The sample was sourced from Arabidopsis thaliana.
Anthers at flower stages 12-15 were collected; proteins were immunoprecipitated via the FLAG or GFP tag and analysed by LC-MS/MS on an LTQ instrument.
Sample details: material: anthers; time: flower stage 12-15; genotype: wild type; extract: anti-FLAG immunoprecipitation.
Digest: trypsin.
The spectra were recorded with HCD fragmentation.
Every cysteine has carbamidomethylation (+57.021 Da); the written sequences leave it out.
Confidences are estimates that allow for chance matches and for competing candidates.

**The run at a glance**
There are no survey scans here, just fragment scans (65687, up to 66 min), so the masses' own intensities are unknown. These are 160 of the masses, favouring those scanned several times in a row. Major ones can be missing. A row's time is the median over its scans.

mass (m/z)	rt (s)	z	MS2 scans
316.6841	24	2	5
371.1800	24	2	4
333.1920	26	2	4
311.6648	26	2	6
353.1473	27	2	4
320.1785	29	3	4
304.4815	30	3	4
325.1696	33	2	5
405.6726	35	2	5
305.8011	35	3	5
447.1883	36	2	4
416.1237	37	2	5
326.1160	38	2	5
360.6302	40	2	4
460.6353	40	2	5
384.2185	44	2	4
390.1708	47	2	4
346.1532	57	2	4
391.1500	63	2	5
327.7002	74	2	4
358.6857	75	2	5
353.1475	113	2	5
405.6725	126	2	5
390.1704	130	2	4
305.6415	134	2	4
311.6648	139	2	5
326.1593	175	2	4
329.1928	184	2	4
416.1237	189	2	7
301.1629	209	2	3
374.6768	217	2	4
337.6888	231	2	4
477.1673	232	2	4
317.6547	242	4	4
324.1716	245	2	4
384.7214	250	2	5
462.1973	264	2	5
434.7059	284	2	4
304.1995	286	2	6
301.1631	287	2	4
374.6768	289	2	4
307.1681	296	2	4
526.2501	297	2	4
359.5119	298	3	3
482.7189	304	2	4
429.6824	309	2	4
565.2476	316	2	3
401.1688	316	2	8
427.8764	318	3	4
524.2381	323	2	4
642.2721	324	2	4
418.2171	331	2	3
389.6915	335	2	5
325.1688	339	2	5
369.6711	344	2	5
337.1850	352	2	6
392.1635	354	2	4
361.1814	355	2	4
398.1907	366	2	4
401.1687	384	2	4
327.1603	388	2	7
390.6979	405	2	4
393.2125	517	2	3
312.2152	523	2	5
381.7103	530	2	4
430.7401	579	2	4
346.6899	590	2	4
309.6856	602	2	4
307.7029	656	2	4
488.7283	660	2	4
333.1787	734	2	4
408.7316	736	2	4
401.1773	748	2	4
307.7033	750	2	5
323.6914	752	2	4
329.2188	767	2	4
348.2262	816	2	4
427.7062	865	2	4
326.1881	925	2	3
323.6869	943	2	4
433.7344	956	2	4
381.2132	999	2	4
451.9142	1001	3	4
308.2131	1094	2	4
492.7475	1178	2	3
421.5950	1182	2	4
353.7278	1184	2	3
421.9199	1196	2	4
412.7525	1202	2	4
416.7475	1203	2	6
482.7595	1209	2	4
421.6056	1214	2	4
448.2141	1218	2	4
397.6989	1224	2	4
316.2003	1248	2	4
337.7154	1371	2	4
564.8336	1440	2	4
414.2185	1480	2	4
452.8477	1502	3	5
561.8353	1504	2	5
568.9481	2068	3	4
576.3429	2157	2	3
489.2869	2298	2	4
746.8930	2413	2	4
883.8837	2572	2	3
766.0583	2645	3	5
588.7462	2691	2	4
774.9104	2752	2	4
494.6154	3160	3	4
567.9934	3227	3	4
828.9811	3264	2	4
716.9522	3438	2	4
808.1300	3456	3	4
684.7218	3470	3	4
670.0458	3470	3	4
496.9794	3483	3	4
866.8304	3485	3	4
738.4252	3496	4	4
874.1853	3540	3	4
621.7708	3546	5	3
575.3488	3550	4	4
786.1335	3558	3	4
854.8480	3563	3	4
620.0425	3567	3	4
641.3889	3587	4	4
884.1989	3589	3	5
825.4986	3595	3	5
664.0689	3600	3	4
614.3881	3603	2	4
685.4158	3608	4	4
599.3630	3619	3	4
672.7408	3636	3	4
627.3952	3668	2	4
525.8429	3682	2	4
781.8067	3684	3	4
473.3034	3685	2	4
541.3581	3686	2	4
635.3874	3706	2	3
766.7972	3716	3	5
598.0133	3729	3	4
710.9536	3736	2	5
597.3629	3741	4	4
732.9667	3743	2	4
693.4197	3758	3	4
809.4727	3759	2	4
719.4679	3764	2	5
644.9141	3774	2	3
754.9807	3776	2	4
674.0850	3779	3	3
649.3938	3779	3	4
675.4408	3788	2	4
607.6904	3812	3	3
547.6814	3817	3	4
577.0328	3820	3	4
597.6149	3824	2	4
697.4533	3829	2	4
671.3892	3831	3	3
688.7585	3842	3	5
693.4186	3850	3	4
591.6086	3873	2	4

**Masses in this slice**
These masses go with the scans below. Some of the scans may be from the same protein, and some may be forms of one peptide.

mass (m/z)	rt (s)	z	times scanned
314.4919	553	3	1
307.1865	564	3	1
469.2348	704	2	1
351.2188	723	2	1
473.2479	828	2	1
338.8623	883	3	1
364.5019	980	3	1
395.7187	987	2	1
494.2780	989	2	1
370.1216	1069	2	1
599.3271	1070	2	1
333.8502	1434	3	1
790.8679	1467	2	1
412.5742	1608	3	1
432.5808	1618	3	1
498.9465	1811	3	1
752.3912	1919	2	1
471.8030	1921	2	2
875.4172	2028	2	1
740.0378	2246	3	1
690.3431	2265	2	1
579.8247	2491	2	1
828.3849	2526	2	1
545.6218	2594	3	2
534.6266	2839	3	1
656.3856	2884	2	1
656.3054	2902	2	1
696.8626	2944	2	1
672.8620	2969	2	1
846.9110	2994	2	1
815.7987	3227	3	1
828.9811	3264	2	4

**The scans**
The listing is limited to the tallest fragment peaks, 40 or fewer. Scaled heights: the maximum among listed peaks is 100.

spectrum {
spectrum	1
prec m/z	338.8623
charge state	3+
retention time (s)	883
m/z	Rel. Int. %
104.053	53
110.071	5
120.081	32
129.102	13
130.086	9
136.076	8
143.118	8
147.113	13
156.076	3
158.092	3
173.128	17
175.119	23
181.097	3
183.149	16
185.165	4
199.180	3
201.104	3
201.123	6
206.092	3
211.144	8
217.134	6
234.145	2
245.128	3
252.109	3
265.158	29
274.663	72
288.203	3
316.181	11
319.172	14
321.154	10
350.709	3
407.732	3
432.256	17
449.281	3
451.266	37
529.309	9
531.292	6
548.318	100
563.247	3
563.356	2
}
Ions assigned: 120.081 = F immonium, 173.128 = a(2), 147.113 = y(1), 129.102 = y(1)-H2O, 130.086 = y(1)-NH3, 201.123 = b(2), 110.071 = H immonium, 407.732 = y(7)^2, 350.709 = y(6)^2, 563.356 = y(5), 234.145 = y(6)^3
Peptide call: SINHAVFVK - 99%

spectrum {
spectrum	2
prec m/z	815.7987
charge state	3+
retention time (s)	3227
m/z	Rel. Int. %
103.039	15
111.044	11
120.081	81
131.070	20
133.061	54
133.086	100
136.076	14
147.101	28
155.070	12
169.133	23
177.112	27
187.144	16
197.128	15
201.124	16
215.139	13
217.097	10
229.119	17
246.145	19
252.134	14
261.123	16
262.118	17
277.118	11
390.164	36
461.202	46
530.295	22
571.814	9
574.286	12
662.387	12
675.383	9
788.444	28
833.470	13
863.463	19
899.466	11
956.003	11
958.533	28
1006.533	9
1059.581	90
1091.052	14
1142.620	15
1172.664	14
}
Ions assigned: 1059.581 = y(10), 120.081 = F immonium, 530.295 = y(10)^2, 863.463 = y(8), 229.119 = b(2), 201.124 = a(2), 1142.620 = b(11)-H2O, 1172.664 = y(11), 662.387 = y(6), 675.383 = b(6), 571.814 = b(11)-H2O^2
Peptide call: EVPLHVLPTSSLLPVNSPLASFK - 90%

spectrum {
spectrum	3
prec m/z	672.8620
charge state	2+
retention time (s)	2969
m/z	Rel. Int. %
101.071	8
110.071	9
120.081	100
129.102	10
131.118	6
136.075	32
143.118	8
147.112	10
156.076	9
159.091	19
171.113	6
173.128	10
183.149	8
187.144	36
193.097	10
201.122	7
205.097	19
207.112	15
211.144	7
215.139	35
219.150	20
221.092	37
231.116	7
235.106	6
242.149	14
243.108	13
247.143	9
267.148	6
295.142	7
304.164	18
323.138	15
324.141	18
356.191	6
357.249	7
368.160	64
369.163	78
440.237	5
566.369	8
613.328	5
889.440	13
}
Ions assigned: 120.081 = F immonium, 187.144 = a(2), 215.139 = b(2), 243.108 = y(2), 889.440 = y(8), 156.076 = y(1), 110.071 = H immonium, 101.071 = Q immonium, 356.191 = y(3), 613.328 = y(6)
Peptide call: TLLQFESGLISH - 85%

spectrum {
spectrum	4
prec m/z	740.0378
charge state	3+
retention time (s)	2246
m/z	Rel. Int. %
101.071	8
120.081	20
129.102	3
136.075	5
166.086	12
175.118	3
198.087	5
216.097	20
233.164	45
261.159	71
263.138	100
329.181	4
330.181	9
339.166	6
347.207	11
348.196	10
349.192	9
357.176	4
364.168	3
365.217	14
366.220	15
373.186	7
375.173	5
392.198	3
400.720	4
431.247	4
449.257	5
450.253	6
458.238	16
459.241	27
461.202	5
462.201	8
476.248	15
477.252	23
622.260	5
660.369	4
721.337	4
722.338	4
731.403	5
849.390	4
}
Ions assigned: 101.071 = Q immonium, 622.260 = y(4), 136.075 = Y immonium, 849.390 = y(6), 721.337 = y(5), 129.102 = y(1)-H2O
Peptide call: PYDKPNIVTGANVQVCWEK - 60%

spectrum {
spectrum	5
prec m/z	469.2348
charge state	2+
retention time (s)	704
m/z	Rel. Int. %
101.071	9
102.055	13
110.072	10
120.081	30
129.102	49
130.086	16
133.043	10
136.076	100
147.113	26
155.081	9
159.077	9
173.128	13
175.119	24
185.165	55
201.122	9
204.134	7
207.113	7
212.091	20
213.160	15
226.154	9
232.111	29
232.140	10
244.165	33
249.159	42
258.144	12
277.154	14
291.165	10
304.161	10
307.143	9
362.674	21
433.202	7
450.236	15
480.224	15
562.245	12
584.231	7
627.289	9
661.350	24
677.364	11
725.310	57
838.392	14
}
Ions assigned: 136.076 = Y immonium, 725.310 = y(5), 185.165 = a(2), 175.119 = y(1), 213.160 = b(2), 838.392 = y(6), 102.055 = E immonium, 562.245 = y(4), 304.161 = y(2), 433.202 = y(3)
Peptide call: VLYEEER - 99%

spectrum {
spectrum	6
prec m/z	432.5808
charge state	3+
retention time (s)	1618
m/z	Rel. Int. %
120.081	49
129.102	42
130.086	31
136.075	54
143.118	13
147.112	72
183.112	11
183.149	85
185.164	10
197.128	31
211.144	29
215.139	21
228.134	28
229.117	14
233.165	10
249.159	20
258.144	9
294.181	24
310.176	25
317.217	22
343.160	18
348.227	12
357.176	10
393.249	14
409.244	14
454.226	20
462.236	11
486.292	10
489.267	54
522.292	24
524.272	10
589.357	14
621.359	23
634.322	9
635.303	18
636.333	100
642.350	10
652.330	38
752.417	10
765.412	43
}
Ions assigned: 147.112 = y(1), 129.102 = y(1)-H2O, 130.086 = y(1)-NH3, 228.134 = b(2), 343.160 = b(3), 524.272 = b(5)-NH3, 642.350 = y(6)
Peptide call: QVDVVISTIGHK - 30%

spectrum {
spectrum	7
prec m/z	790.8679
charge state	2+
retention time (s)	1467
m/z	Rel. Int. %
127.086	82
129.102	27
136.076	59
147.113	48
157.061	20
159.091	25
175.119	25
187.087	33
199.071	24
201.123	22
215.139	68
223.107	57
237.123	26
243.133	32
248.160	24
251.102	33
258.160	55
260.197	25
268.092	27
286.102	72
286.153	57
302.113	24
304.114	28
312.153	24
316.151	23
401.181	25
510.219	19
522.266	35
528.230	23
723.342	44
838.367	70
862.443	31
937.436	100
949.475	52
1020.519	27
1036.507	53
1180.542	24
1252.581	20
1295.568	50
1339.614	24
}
Ions assigned: 286.153 = b(2), 258.160 = a(2), 949.475 = y(9), 1295.568 = y(12), 147.113 = y(1), 862.443 = y(8), 129.102 = y(1)-H2O, 1020.519 = y(10), 159.091 = W immonium, 260.197 = y(2), 401.181 = b(3), 1180.542 = y(11)
Peptide call: VWDCASGQCTGVLK - 99%

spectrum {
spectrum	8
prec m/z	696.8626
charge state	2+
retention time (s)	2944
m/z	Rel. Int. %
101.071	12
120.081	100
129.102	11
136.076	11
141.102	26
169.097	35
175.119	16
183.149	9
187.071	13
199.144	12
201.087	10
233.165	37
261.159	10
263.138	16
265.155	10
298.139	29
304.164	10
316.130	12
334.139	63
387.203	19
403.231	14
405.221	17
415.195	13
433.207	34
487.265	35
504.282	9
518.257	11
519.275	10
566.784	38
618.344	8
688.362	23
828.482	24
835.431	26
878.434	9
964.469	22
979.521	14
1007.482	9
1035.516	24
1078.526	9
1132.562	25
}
Ions assigned: 120.081 = F immonium, 334.139 = int. EFG, 566.784 = y(10)^2, 233.165 = a(2), 169.097 = int. PA, 433.207 = int. FGID, 298.139 = int. PAE, 835.431 = y(7), 141.102 = int. PA-CO, 1132.562 = y(10), 1035.516 = y(9), 688.362 = y(6), 964.469 = y(8), 175.119 = y(1), 403.231 = y(3), 316.130 = int. EFG-H2O, 518.257 = y(4), 261.159 = b(2), 201.087 = int. AE, 304.164 = y(2)
Peptide call: FLPAEFGIDVER - 99%

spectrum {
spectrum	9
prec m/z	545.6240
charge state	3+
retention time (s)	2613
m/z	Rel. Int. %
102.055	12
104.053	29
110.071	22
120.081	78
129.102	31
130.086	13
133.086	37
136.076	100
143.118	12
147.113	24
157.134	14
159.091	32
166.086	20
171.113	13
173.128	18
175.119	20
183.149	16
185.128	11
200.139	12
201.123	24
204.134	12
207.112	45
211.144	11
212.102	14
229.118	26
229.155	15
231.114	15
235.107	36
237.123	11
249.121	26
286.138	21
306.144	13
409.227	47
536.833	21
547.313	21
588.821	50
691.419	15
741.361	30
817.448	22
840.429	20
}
Ions assigned: 588.821 = y(12)^2, 129.102 = y(1)-H2O, 104.053 = M immonium, 229.118 = b(2), 201.123 = a(2), 147.113 = y(1), 110.071 = H immonium, 130.086 = y(1)-NH3, 204.134 = y(2)
Peptide call: IDMVPPLSLDGGHVGK - 90%

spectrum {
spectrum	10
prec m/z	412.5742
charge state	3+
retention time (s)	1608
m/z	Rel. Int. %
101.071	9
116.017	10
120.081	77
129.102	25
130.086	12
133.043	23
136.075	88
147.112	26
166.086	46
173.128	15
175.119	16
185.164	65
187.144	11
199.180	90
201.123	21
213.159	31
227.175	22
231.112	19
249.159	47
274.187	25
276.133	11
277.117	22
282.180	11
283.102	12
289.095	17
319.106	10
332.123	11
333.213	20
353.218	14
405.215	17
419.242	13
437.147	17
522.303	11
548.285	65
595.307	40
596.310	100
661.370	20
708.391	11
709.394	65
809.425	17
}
Ions assigned: 274.187 = y(2), 405.215 = y(7)^2, 809.425 = y(7), 175.119 = y(1), 187.144 = a(2), 522.303 = b(10)-H2O^2
Peptide call: ITVLPSHVDVR - 35%; or ILSGLTGGSKSSK at M+1 - 10%
The evidence is split between these peptides.

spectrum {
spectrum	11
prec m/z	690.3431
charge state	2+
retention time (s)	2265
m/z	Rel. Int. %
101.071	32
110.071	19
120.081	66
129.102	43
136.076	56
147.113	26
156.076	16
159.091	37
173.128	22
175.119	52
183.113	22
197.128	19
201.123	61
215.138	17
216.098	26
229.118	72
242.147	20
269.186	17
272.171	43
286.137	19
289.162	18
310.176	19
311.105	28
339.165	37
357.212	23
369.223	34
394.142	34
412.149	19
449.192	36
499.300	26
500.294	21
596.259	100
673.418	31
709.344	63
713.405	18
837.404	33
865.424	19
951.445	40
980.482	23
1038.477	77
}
Ions assigned: 596.259 = y(4), 1038.477 = y(8), 229.118 = b(2), 120.081 = F immonium, 709.344 = y(5), 201.123 = a(2), 175.119 = y(1), 951.445 = y(7), 449.192 = y(3), 837.404 = y(6), 101.071 = Q immonium, 289.162 = y(2)
Peptide call: IDISNQIFCNR - 99%

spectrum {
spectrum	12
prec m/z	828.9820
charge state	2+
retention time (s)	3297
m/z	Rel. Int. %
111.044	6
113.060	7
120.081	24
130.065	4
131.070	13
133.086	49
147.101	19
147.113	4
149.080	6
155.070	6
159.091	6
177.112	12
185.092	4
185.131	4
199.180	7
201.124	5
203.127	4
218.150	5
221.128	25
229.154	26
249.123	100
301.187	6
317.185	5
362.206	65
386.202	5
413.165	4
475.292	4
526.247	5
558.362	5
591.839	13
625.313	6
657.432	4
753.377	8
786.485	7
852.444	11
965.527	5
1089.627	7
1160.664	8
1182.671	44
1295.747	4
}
Ions assigned: 249.123 = b(2), 362.206 = b(3), 1182.671 = y(11), 221.128 = a(2), 120.081 = F immonium, 591.839 = y(11)^2, 558.362 = y(5), 526.247 = int. PADEL, 201.124 = y(2)-NH3, 218.150 = y(2), 1295.747 = y(12), 413.165 = int. PADE, 657.432 = y(6), 475.292 = b(4), 147.113 = y(1)
Peptide call: TFIIPADELVQVIAK - 99%

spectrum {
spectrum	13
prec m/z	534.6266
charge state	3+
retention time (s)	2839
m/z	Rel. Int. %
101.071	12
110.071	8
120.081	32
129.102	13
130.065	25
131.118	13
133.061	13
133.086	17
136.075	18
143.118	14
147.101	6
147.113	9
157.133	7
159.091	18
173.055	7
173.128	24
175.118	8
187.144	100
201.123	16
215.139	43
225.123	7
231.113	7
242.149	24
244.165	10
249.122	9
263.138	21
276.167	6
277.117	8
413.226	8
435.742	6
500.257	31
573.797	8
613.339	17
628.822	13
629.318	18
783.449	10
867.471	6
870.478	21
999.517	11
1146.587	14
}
Compared with scan 3, this peptide measures about 257.15 Da heavier. The peaks in common include that scan's b(2). Shifted by that mass: that scan's y(1) to 413.226 (y(3) here), y(2) to 500.257 (y(4) here), y(3) to 613.339 (y(5) here), y(6) to 870.478 (y(8) here), y(8) to 1146.587 (y(10) here).
Ions assigned: 187.144 = a(2), 215.139 = b(2), 120.081 = F immonium, 500.257 = y(4), 242.149 = int. LQ, 173.128 = int. IS-CO, 870.478 = y(8), 629.318 = y(11)-NH3^2, 613.339 = y(5), 201.123 = int. IS, 1146.587 = y(10), 628.822 = y(11)-H2O^2, 101.071 = Q immonium, 999.517 = y(9), 783.449 = y(7), 249.122 = int. FE-CO, 573.797 = y(10)^2, 277.117 = int. FE, 413.226 = y(3), 110.071 = H immonium, 175.118 = y(1), 435.742 = y(8)^2, 276.167 = y(2)
Peptide call: TLLQFESGLISHTR - 99%

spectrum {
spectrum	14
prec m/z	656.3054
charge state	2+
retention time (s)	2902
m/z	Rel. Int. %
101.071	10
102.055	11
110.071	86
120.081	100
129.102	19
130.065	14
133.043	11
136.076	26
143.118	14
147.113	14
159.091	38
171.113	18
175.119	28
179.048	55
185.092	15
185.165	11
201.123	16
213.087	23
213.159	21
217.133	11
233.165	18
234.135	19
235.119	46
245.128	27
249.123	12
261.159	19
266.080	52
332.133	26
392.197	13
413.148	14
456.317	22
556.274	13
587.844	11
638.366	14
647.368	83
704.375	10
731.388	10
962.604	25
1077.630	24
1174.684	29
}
Ions assigned: 120.081 = F immonium, 179.048 = y(1), 266.080 = y(2), 171.113 = b(2), 143.118 = a(2), 413.148 = y(3), 556.274 = b(7), 392.197 = int. PFF, 102.055 = E immonium, 133.043 = C(cam) immonium
Peptide call: AVAGEAGVPFFSC - 85%

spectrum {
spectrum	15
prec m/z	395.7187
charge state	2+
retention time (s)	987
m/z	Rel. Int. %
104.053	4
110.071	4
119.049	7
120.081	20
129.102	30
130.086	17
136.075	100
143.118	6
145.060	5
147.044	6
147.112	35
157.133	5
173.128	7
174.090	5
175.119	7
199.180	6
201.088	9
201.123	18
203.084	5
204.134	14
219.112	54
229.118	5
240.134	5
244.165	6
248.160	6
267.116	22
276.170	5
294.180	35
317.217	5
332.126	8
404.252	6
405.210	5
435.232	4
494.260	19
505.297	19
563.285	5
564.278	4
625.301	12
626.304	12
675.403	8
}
Ions assigned: 147.112 = y(1), 129.102 = y(1)-H2O, 505.297 = y(5), 130.086 = y(1)-NH3, 204.134 = y(2), 675.403 = y(7), 404.252 = y(4), 317.217 = y(3), 145.060 = a(2)
Peptide call: DGLTSLGK - 98%

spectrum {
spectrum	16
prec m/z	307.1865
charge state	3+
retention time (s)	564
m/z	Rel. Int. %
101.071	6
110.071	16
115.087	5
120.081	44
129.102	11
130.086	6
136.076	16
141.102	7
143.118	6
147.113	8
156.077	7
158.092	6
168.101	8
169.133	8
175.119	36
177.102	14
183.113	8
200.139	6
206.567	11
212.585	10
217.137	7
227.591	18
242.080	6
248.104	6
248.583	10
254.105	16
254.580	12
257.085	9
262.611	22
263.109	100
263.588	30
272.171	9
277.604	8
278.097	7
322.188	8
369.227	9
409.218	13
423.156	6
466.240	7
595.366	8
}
Ions assigned: 175.119 = y(1), 110.071 = H immonium, 595.366 = y(5), 200.139 = a(2), 101.071 = Q immonium, 158.092 = y(1)-NH3
Peptide call: VQPAVIHR - 55%

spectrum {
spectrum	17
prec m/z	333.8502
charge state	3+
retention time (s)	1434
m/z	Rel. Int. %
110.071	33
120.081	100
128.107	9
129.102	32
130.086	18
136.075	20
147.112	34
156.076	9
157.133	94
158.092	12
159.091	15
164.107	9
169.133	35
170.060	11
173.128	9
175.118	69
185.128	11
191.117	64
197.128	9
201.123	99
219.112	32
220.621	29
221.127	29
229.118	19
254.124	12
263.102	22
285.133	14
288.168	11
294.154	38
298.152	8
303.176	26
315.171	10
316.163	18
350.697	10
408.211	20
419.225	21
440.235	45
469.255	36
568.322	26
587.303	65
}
Ions assigned: 120.081 = F immonium, 201.123 = int. ID-CO, 157.133 = a(2), 175.118 = y(1), 587.303 = y(4), 440.235 = y(3), 294.154 = y(4)^2, 110.071 = H immonium, 220.621 = y(3)^2, 303.176 = y(2), 408.211 = y(6)^2, 229.118 = int. ID, 285.133 = int. FH, 158.092 = y(1)-NH3, 185.128 = b(2), 350.697 = y(5)^2
Peptide call: AIDIFHQR - 99%

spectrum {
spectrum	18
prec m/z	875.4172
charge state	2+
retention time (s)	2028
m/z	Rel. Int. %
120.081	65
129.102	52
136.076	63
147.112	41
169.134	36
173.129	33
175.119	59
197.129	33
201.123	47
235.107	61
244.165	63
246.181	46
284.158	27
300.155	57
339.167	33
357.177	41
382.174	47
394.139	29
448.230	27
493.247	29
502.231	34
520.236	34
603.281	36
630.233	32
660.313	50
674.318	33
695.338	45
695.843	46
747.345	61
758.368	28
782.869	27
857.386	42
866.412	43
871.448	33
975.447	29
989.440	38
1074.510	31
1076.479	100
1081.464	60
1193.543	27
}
Ions assigned: 1076.479 = y(10), 120.081 = F immonium, 747.345 = y(7), 175.119 = y(1), 300.155 = b(3), 660.313 = y(6), 866.412 = precursor-H2O^2, 857.386 = y(8)-H2O, 989.440 = y(9), 448.230 = y(4)
Peptide call: IADFNLSNQSPDMAAR - 90%

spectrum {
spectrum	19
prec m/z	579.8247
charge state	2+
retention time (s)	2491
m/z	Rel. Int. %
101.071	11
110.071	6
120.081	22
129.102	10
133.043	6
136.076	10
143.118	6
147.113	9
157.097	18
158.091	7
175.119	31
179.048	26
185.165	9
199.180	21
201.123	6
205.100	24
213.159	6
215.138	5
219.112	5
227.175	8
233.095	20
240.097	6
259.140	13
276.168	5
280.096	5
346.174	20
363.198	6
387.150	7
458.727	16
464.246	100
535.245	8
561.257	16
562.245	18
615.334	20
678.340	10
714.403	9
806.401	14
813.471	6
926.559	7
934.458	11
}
Ions assigned: 205.100 = a(2), 233.095 = b(2), 615.334 = y(5), 129.102 = y(1)-H2O, 147.113 = y(1), 714.403 = y(6), 926.559 = y(8), 813.471 = y(7)
Peptide call: TMLVVPELEK - 99%

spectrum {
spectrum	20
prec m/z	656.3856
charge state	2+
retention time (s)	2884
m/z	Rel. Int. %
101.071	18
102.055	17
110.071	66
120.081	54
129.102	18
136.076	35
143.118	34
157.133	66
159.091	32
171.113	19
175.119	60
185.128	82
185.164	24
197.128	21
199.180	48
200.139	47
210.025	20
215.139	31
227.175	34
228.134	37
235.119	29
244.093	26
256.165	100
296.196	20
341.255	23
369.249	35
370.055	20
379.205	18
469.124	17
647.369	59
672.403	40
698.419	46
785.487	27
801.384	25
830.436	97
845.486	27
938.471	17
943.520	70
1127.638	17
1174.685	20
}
Ions assigned: 256.165 = b(3), 830.436 = y(7), 185.128 = b(2), 943.520 = y(8), 157.133 = a(2), 175.119 = y(1), 369.249 = b(4), 341.255 = a(4), 102.055 = E immonium, 1127.638 = y(10)
Peptide call: ALAILGENEILR - 90%

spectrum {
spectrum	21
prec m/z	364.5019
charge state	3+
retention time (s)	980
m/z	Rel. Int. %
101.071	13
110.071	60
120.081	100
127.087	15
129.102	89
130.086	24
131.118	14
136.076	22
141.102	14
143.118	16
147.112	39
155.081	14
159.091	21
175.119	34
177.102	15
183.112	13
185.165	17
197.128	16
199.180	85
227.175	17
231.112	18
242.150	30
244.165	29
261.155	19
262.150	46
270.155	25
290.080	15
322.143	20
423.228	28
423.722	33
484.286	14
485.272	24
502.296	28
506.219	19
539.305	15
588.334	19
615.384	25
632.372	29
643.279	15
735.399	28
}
Ions assigned: 120.081 = F immonium, 110.071 = H immonium, 262.150 = y(2), 175.119 = y(1), 322.143 = y(5)^2, 506.219 = y(4), 127.087 = a(2), 643.279 = y(5), 155.081 = b(2)
Peptide call: PGFFHEDSR - 99%

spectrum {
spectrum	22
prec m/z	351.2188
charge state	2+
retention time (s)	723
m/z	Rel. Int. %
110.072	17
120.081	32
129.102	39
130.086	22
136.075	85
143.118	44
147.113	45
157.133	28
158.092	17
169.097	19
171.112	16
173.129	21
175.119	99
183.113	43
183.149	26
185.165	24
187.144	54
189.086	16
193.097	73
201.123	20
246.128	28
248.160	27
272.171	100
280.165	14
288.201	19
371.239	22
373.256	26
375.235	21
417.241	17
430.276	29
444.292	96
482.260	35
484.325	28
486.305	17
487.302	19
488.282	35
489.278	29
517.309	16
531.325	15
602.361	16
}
Ions assigned: 175.119 = y(1), 444.292 = y(4), 373.256 = y(3), 158.092 = y(1)-NH3
Peptide call: SGIAVVR - 65%

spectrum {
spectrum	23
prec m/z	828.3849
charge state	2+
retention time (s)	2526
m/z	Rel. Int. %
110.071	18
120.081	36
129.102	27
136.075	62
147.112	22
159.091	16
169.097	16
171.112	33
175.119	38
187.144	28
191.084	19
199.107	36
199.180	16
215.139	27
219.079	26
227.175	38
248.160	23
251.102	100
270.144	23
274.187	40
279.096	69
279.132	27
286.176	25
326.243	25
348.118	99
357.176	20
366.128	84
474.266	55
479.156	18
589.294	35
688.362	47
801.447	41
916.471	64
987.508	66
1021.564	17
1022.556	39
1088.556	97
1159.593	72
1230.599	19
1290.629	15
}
Ions assigned: 251.102 = a(2), 348.118 = b(3)-H2O, 1088.556 = y(10), 366.128 = b(3), 1159.593 = y(11), 279.096 = b(2), 987.508 = y(9), 916.471 = y(8), 136.075 = Y immonium, 474.266 = y(4), 688.362 = y(6), 801.447 = y(7), 274.187 = y(2), 175.119 = y(1), 589.294 = y(5), 219.079 = int. SM, 191.084 = int. SM-CO, 479.156 = b(4)-H2O, 1290.629 = y(12)
Peptide call: DYSMATADIVDAEVR - 99%

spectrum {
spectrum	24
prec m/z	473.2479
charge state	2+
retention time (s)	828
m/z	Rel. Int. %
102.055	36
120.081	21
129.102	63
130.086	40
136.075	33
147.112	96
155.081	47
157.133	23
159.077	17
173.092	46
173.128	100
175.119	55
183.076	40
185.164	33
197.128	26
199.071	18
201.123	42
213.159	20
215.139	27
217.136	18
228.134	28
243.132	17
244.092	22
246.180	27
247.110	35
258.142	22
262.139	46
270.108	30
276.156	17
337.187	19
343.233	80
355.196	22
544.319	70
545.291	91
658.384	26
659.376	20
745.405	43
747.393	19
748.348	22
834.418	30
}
Ions assigned: 147.112 = y(1), 545.291 = y(5), 343.233 = y(3), 129.102 = y(1)-H2O, 173.092 = a(2), 745.405 = y(7), 130.086 = y(1)-NH3, 183.076 = b(2)-H2O, 102.055 = a(1), 270.108 = b(3)-H2O, 246.180 = y(2)
Peptide call: EASLSDPVK - 99%

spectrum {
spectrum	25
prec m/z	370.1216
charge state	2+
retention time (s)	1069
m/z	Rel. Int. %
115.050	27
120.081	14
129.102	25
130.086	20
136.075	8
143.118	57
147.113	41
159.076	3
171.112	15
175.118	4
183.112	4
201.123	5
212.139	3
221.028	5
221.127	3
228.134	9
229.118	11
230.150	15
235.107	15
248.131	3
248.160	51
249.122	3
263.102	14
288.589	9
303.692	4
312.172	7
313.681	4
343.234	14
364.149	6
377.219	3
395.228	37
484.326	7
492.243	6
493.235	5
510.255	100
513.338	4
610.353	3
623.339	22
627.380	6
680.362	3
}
Ions assigned: nothing assigned
Peptide call: none found

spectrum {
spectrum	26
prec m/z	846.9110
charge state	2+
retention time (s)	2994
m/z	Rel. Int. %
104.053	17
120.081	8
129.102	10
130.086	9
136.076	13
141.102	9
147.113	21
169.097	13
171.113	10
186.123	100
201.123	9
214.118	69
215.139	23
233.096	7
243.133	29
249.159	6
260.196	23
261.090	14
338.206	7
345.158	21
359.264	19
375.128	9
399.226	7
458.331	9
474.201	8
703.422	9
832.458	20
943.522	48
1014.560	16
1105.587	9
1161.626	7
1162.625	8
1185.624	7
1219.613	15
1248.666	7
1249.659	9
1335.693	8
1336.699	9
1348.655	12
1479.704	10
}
Ions assigned: 186.123 = a(2), 214.118 = b(2), 260.196 = y(2), 345.158 = b(3), 147.113 = y(1), 832.458 = y(7), 359.264 = y(3), 104.053 = M immonium, 1219.613 = y(10), 261.090 = int. ME, 1348.655 = y(11), 1479.704 = y(12), 129.102 = y(1)-H2O, 130.086 = y(1)-NH3, 458.331 = y(4), 703.422 = y(6), 474.201 = b(4), 233.096 = int. ME-CO
Peptide call: NVMENCIENMVVLK - 99%
Further peaks fit a co-eluting peptide: EILSSFAPLGEATISR (2+), giving 243.133 = b(2), 943.522 = y(9), 1014.560 = y(10), 1161.626 = y(11), 1335.693 = y(13)

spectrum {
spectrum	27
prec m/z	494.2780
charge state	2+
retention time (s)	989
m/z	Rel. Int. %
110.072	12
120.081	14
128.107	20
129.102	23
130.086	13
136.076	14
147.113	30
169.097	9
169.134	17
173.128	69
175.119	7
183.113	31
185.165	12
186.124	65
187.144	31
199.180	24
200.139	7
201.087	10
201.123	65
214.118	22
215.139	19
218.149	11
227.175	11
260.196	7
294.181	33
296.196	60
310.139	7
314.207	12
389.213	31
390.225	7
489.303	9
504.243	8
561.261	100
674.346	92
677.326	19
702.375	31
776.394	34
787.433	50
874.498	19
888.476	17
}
Ions assigned: 561.261 = y(6), 674.346 = y(7), 173.128 = a(2), 201.123 = b(2), 296.196 = b(3)-H2O, 787.433 = y(8), 389.213 = y(4), 183.113 = b(2)-H2O, 187.144 = int. TI-CO, 147.113 = y(1), 199.180 = int. IL-CO, 129.102 = y(1)-H2O, 215.139 = int. TI, 888.476 = y(9), 130.086 = y(1)-NH3, 314.207 = b(3), 227.175 = int. IL, 218.149 = y(2), 504.243 = y(5), 200.139 = y(2)-H2O
Peptide call: VTILGDGNAK - 99%

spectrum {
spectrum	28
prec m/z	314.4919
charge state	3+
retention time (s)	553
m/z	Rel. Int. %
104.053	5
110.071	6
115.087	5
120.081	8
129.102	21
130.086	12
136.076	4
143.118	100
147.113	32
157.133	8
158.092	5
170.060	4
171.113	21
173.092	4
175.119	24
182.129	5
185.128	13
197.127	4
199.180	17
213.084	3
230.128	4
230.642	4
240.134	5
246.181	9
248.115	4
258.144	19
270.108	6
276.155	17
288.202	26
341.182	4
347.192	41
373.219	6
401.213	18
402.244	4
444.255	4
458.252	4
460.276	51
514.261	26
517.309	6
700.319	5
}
Ions assigned: 175.119 = y(1), 110.071 = H immonium, 700.319 = y(5), 115.087 = a(2), 158.092 = y(1)-NH3
Peptide call: AAVDLCHR - 55%

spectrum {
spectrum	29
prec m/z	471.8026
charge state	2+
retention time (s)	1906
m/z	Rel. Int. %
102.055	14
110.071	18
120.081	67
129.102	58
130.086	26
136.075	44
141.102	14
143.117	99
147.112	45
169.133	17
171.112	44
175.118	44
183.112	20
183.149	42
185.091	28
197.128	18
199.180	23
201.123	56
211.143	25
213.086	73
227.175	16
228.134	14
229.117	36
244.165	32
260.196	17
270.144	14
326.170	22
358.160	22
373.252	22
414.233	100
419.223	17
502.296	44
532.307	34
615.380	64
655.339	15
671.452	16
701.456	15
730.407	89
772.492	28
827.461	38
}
Ions assigned: 143.117 = a(2), 129.102 = y(1)-H2O, 147.112 = y(1), 171.112 = b(2), 772.492 = y(7), 130.086 = y(1)-NH3, 260.196 = y(2), 701.456 = y(6)
Peptide call: GLATVQILK - 75%
Further peaks fit a co-eluting peptide: LPDIEVVR (2+), giving 175.118 = y(1), 211.143 = b(2), 326.170 = b(3), 373.252 = y(3), 502.296 = y(4), 615.380 = y(5), 730.407 = y(6), 827.461 = y(7)

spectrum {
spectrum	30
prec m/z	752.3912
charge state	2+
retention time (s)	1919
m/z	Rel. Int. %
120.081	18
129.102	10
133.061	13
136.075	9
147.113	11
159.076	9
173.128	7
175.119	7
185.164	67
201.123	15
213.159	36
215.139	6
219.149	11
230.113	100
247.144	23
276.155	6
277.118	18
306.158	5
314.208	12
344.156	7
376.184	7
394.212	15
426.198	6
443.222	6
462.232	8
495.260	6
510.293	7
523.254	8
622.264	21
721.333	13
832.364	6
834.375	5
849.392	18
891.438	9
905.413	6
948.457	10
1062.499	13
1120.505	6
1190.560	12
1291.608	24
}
Ions assigned: 230.113 = int. TGA, 185.164 = a(2), 213.159 = b(2), 1291.608 = y(11), 622.264 = y(4), 849.392 = y(6), 201.123 = int. VT, 721.333 = y(5), 1062.499 = y(8), 314.208 = b(3), 1190.560 = y(10), 147.113 = y(1), 948.457 = y(7), 129.102 = y(1)-H2O, 159.076 = int. TG, 462.232 = y(3), 173.128 = int. VT-CO, 344.156 = int. TGAN, 276.155 = y(2), 832.364 = y(6)-NH3
Peptide call: IVTGANVQVCWEK - 90%

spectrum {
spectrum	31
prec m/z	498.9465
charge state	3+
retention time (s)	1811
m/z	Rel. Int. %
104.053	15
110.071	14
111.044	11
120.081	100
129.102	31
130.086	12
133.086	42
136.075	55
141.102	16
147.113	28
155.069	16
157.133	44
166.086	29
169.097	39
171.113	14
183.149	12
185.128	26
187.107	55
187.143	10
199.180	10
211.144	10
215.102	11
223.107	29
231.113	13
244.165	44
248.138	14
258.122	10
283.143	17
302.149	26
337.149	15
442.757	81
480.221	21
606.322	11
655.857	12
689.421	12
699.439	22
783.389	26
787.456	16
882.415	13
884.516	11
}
Ions assigned: 157.133 = a(2), 129.102 = y(1)-H2O, 147.113 = y(1), 185.128 = b(2), 110.071 = H immonium, 130.086 = y(1)-NH3, 655.857 = y(13)^2, 606.322 = y(12)^2
Peptide call: ALVNAVDHLGTVASK - 60%

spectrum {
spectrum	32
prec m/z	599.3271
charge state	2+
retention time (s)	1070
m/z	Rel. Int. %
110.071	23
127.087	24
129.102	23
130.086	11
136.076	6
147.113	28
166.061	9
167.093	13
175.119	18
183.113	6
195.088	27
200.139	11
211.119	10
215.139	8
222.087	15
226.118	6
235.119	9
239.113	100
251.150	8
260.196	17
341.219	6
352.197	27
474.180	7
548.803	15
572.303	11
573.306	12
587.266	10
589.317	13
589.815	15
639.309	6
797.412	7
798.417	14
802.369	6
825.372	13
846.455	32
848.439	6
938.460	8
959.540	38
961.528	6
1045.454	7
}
Ions assigned: 239.113 = b(2), 959.540 = y(8), 846.455 = y(7), 147.113 = y(1), 352.197 = b(3), 110.071 = H immonium, 129.102 = y(1)-H2O, 260.196 = y(2), 548.803 = y(9)^2, 825.372 = b(7), 130.086 = y(1)-NH3, 211.119 = a(2), 251.150 = int. HI, 938.460 = b(8), 474.180 = int. SEEQ
Peptide call: THISEEQILK - 99%

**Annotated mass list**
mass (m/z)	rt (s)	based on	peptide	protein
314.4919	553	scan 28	AAVDLCHR (uncertain)	Cytosolic IMP-GMP specific 5-nucleotidase, putative (Q8RWN4), if the peptide is right
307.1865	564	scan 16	VQPAVIHR (uncertain)	PTI13, if the peptide is right
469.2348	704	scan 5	VLYEEER	hypothetical protein (A0A5S9XAE5)
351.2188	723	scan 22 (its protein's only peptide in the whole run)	SGIAVVR (uncertain)	NPGR2, if the peptide is right (rests on one peptide)
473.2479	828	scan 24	EASLSDPVK	At1g75300 (Q9FRM1)
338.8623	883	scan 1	SINHAVFVK	At1g75300 (Q9FRM1)
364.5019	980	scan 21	PGFFHEDSR	Cytosolic IMP-GMP specific 5-nucleotidase, putative (Q8RWN4)
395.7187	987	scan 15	DGLTSLGK	F28K20.9
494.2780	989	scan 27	VTILGDGNAK	At1g75300 (Q9FRM1)
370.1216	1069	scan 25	unknown	-
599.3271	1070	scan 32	THISEEQILK	At1g75300 (Q9FRM1)
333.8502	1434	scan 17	AIDIFHQR	At2g33255
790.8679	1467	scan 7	VWDCASGQCTGVLK	C3H1-type domain-containing protein (A0A178UQQ6)
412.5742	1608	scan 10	ITVLPSHVDVR (only a guess)	hypothetical protein (A0A5S9XAE5), if the peptide is right
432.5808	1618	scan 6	QVDVVISTIGHK (only a guess)	At1g75300 (Q9FRM1), if the peptide is right
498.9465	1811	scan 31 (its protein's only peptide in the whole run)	ALVNAVDHLGTVASK (uncertain)	ABIL1, if the peptide is right (rests on one peptide)
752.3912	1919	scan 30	IVTGANVQVCWEK	GAD2 (or a close relative)
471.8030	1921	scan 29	GLATVQILK (uncertain)	PLA1, if the peptide is right
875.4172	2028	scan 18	IADFNLSNQSPDMAAR	PTI13
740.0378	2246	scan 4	PYDKPNIVTGANVQVCWEK (uncertain)	GAD2 (or a close relative), if the peptide is right
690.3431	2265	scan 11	IDISNQIFCNR	Cytosolic IMP-GMP specific 5-nucleotidase, putative (Q8RWN4)
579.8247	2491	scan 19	TMLVVPELEK	Cytosolic IMP-GMP specific 5-nucleotidase, putative (Q8RWN4)
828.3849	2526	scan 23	DYSMATADIVDAEVR	FTSH1
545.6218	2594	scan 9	IDMVPPLSLDGGHVGK	PLA1
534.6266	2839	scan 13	TLLQFESGLISHTR	At1g75300 (Q9FRM1)
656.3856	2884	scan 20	ALAILGENEILR	PLA1
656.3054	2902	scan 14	AVAGEAGVPFFSC	FTSH1 (or a close relative)
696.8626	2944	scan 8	FLPAEFGIDVER	At1g75300 (Q9FRM1)
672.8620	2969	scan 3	TLLQFESGLISH	At1g75300 (Q9FRM1)
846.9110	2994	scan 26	NVMENCIENMVVLK	GAD2
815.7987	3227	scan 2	EVPLHVLPTSSLLPVNSPLASFK	hypothetical protein (A0A5S9XAE5)
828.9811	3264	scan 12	TFIIPADELVQVIAK	CID4

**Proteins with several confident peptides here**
- Scans 1, 3, 8, 13, 24, 27 and 32: 7 peptides of At1g75300 (At1g75300, Q9FRM1). These scans cover residues 38-46, 109-120, 163-176, 193-202, 258-267 and 278-286 of its 322 residues. Scan 6 may belong here too.
- Scans 2 and 5: 2 peptides of hypothetical protein (AT9943_LOCUS10325, A0A5S9XAE5). These scans cover residues 278-300 and 305-311 of its 408 residues. Scan 10 may belong here too.
- Scans 9 and 20: 2 peptides of Phospholipase A I (PLA1, F4HX15). These scans cover residues 475-486 and 984-999 of its 1309 residues. Scan 29 may belong here too.
- Scans 11, 19 and 21: 3 peptides of Cytosolic IMP-GMP specific 5-nucleotidase, putative (At1g75210, Q8RWN4). These scans cover residues 143-153, 401-409 and 495-504 of its 642 residues. Scan 28 may belong here too.
- Scans 14 and 23: 2 peptides of ATP-dependent zinc metalloprotease FTSH 1, chloroplastic (FTSH1, Q39102). These scans cover residues 314-326 and 649-663 of its 716 residues. 1 of the peptides could also come from a close relative.
- Scans 26 and 30: 2 peptides of Glutamate decarboxylase 2 (GAD2, Q42472). These scans cover residues 156-168 and 341-354 of its 494 residues. 1 of the peptides could also come from a close relative. Scan 4 may belong here too.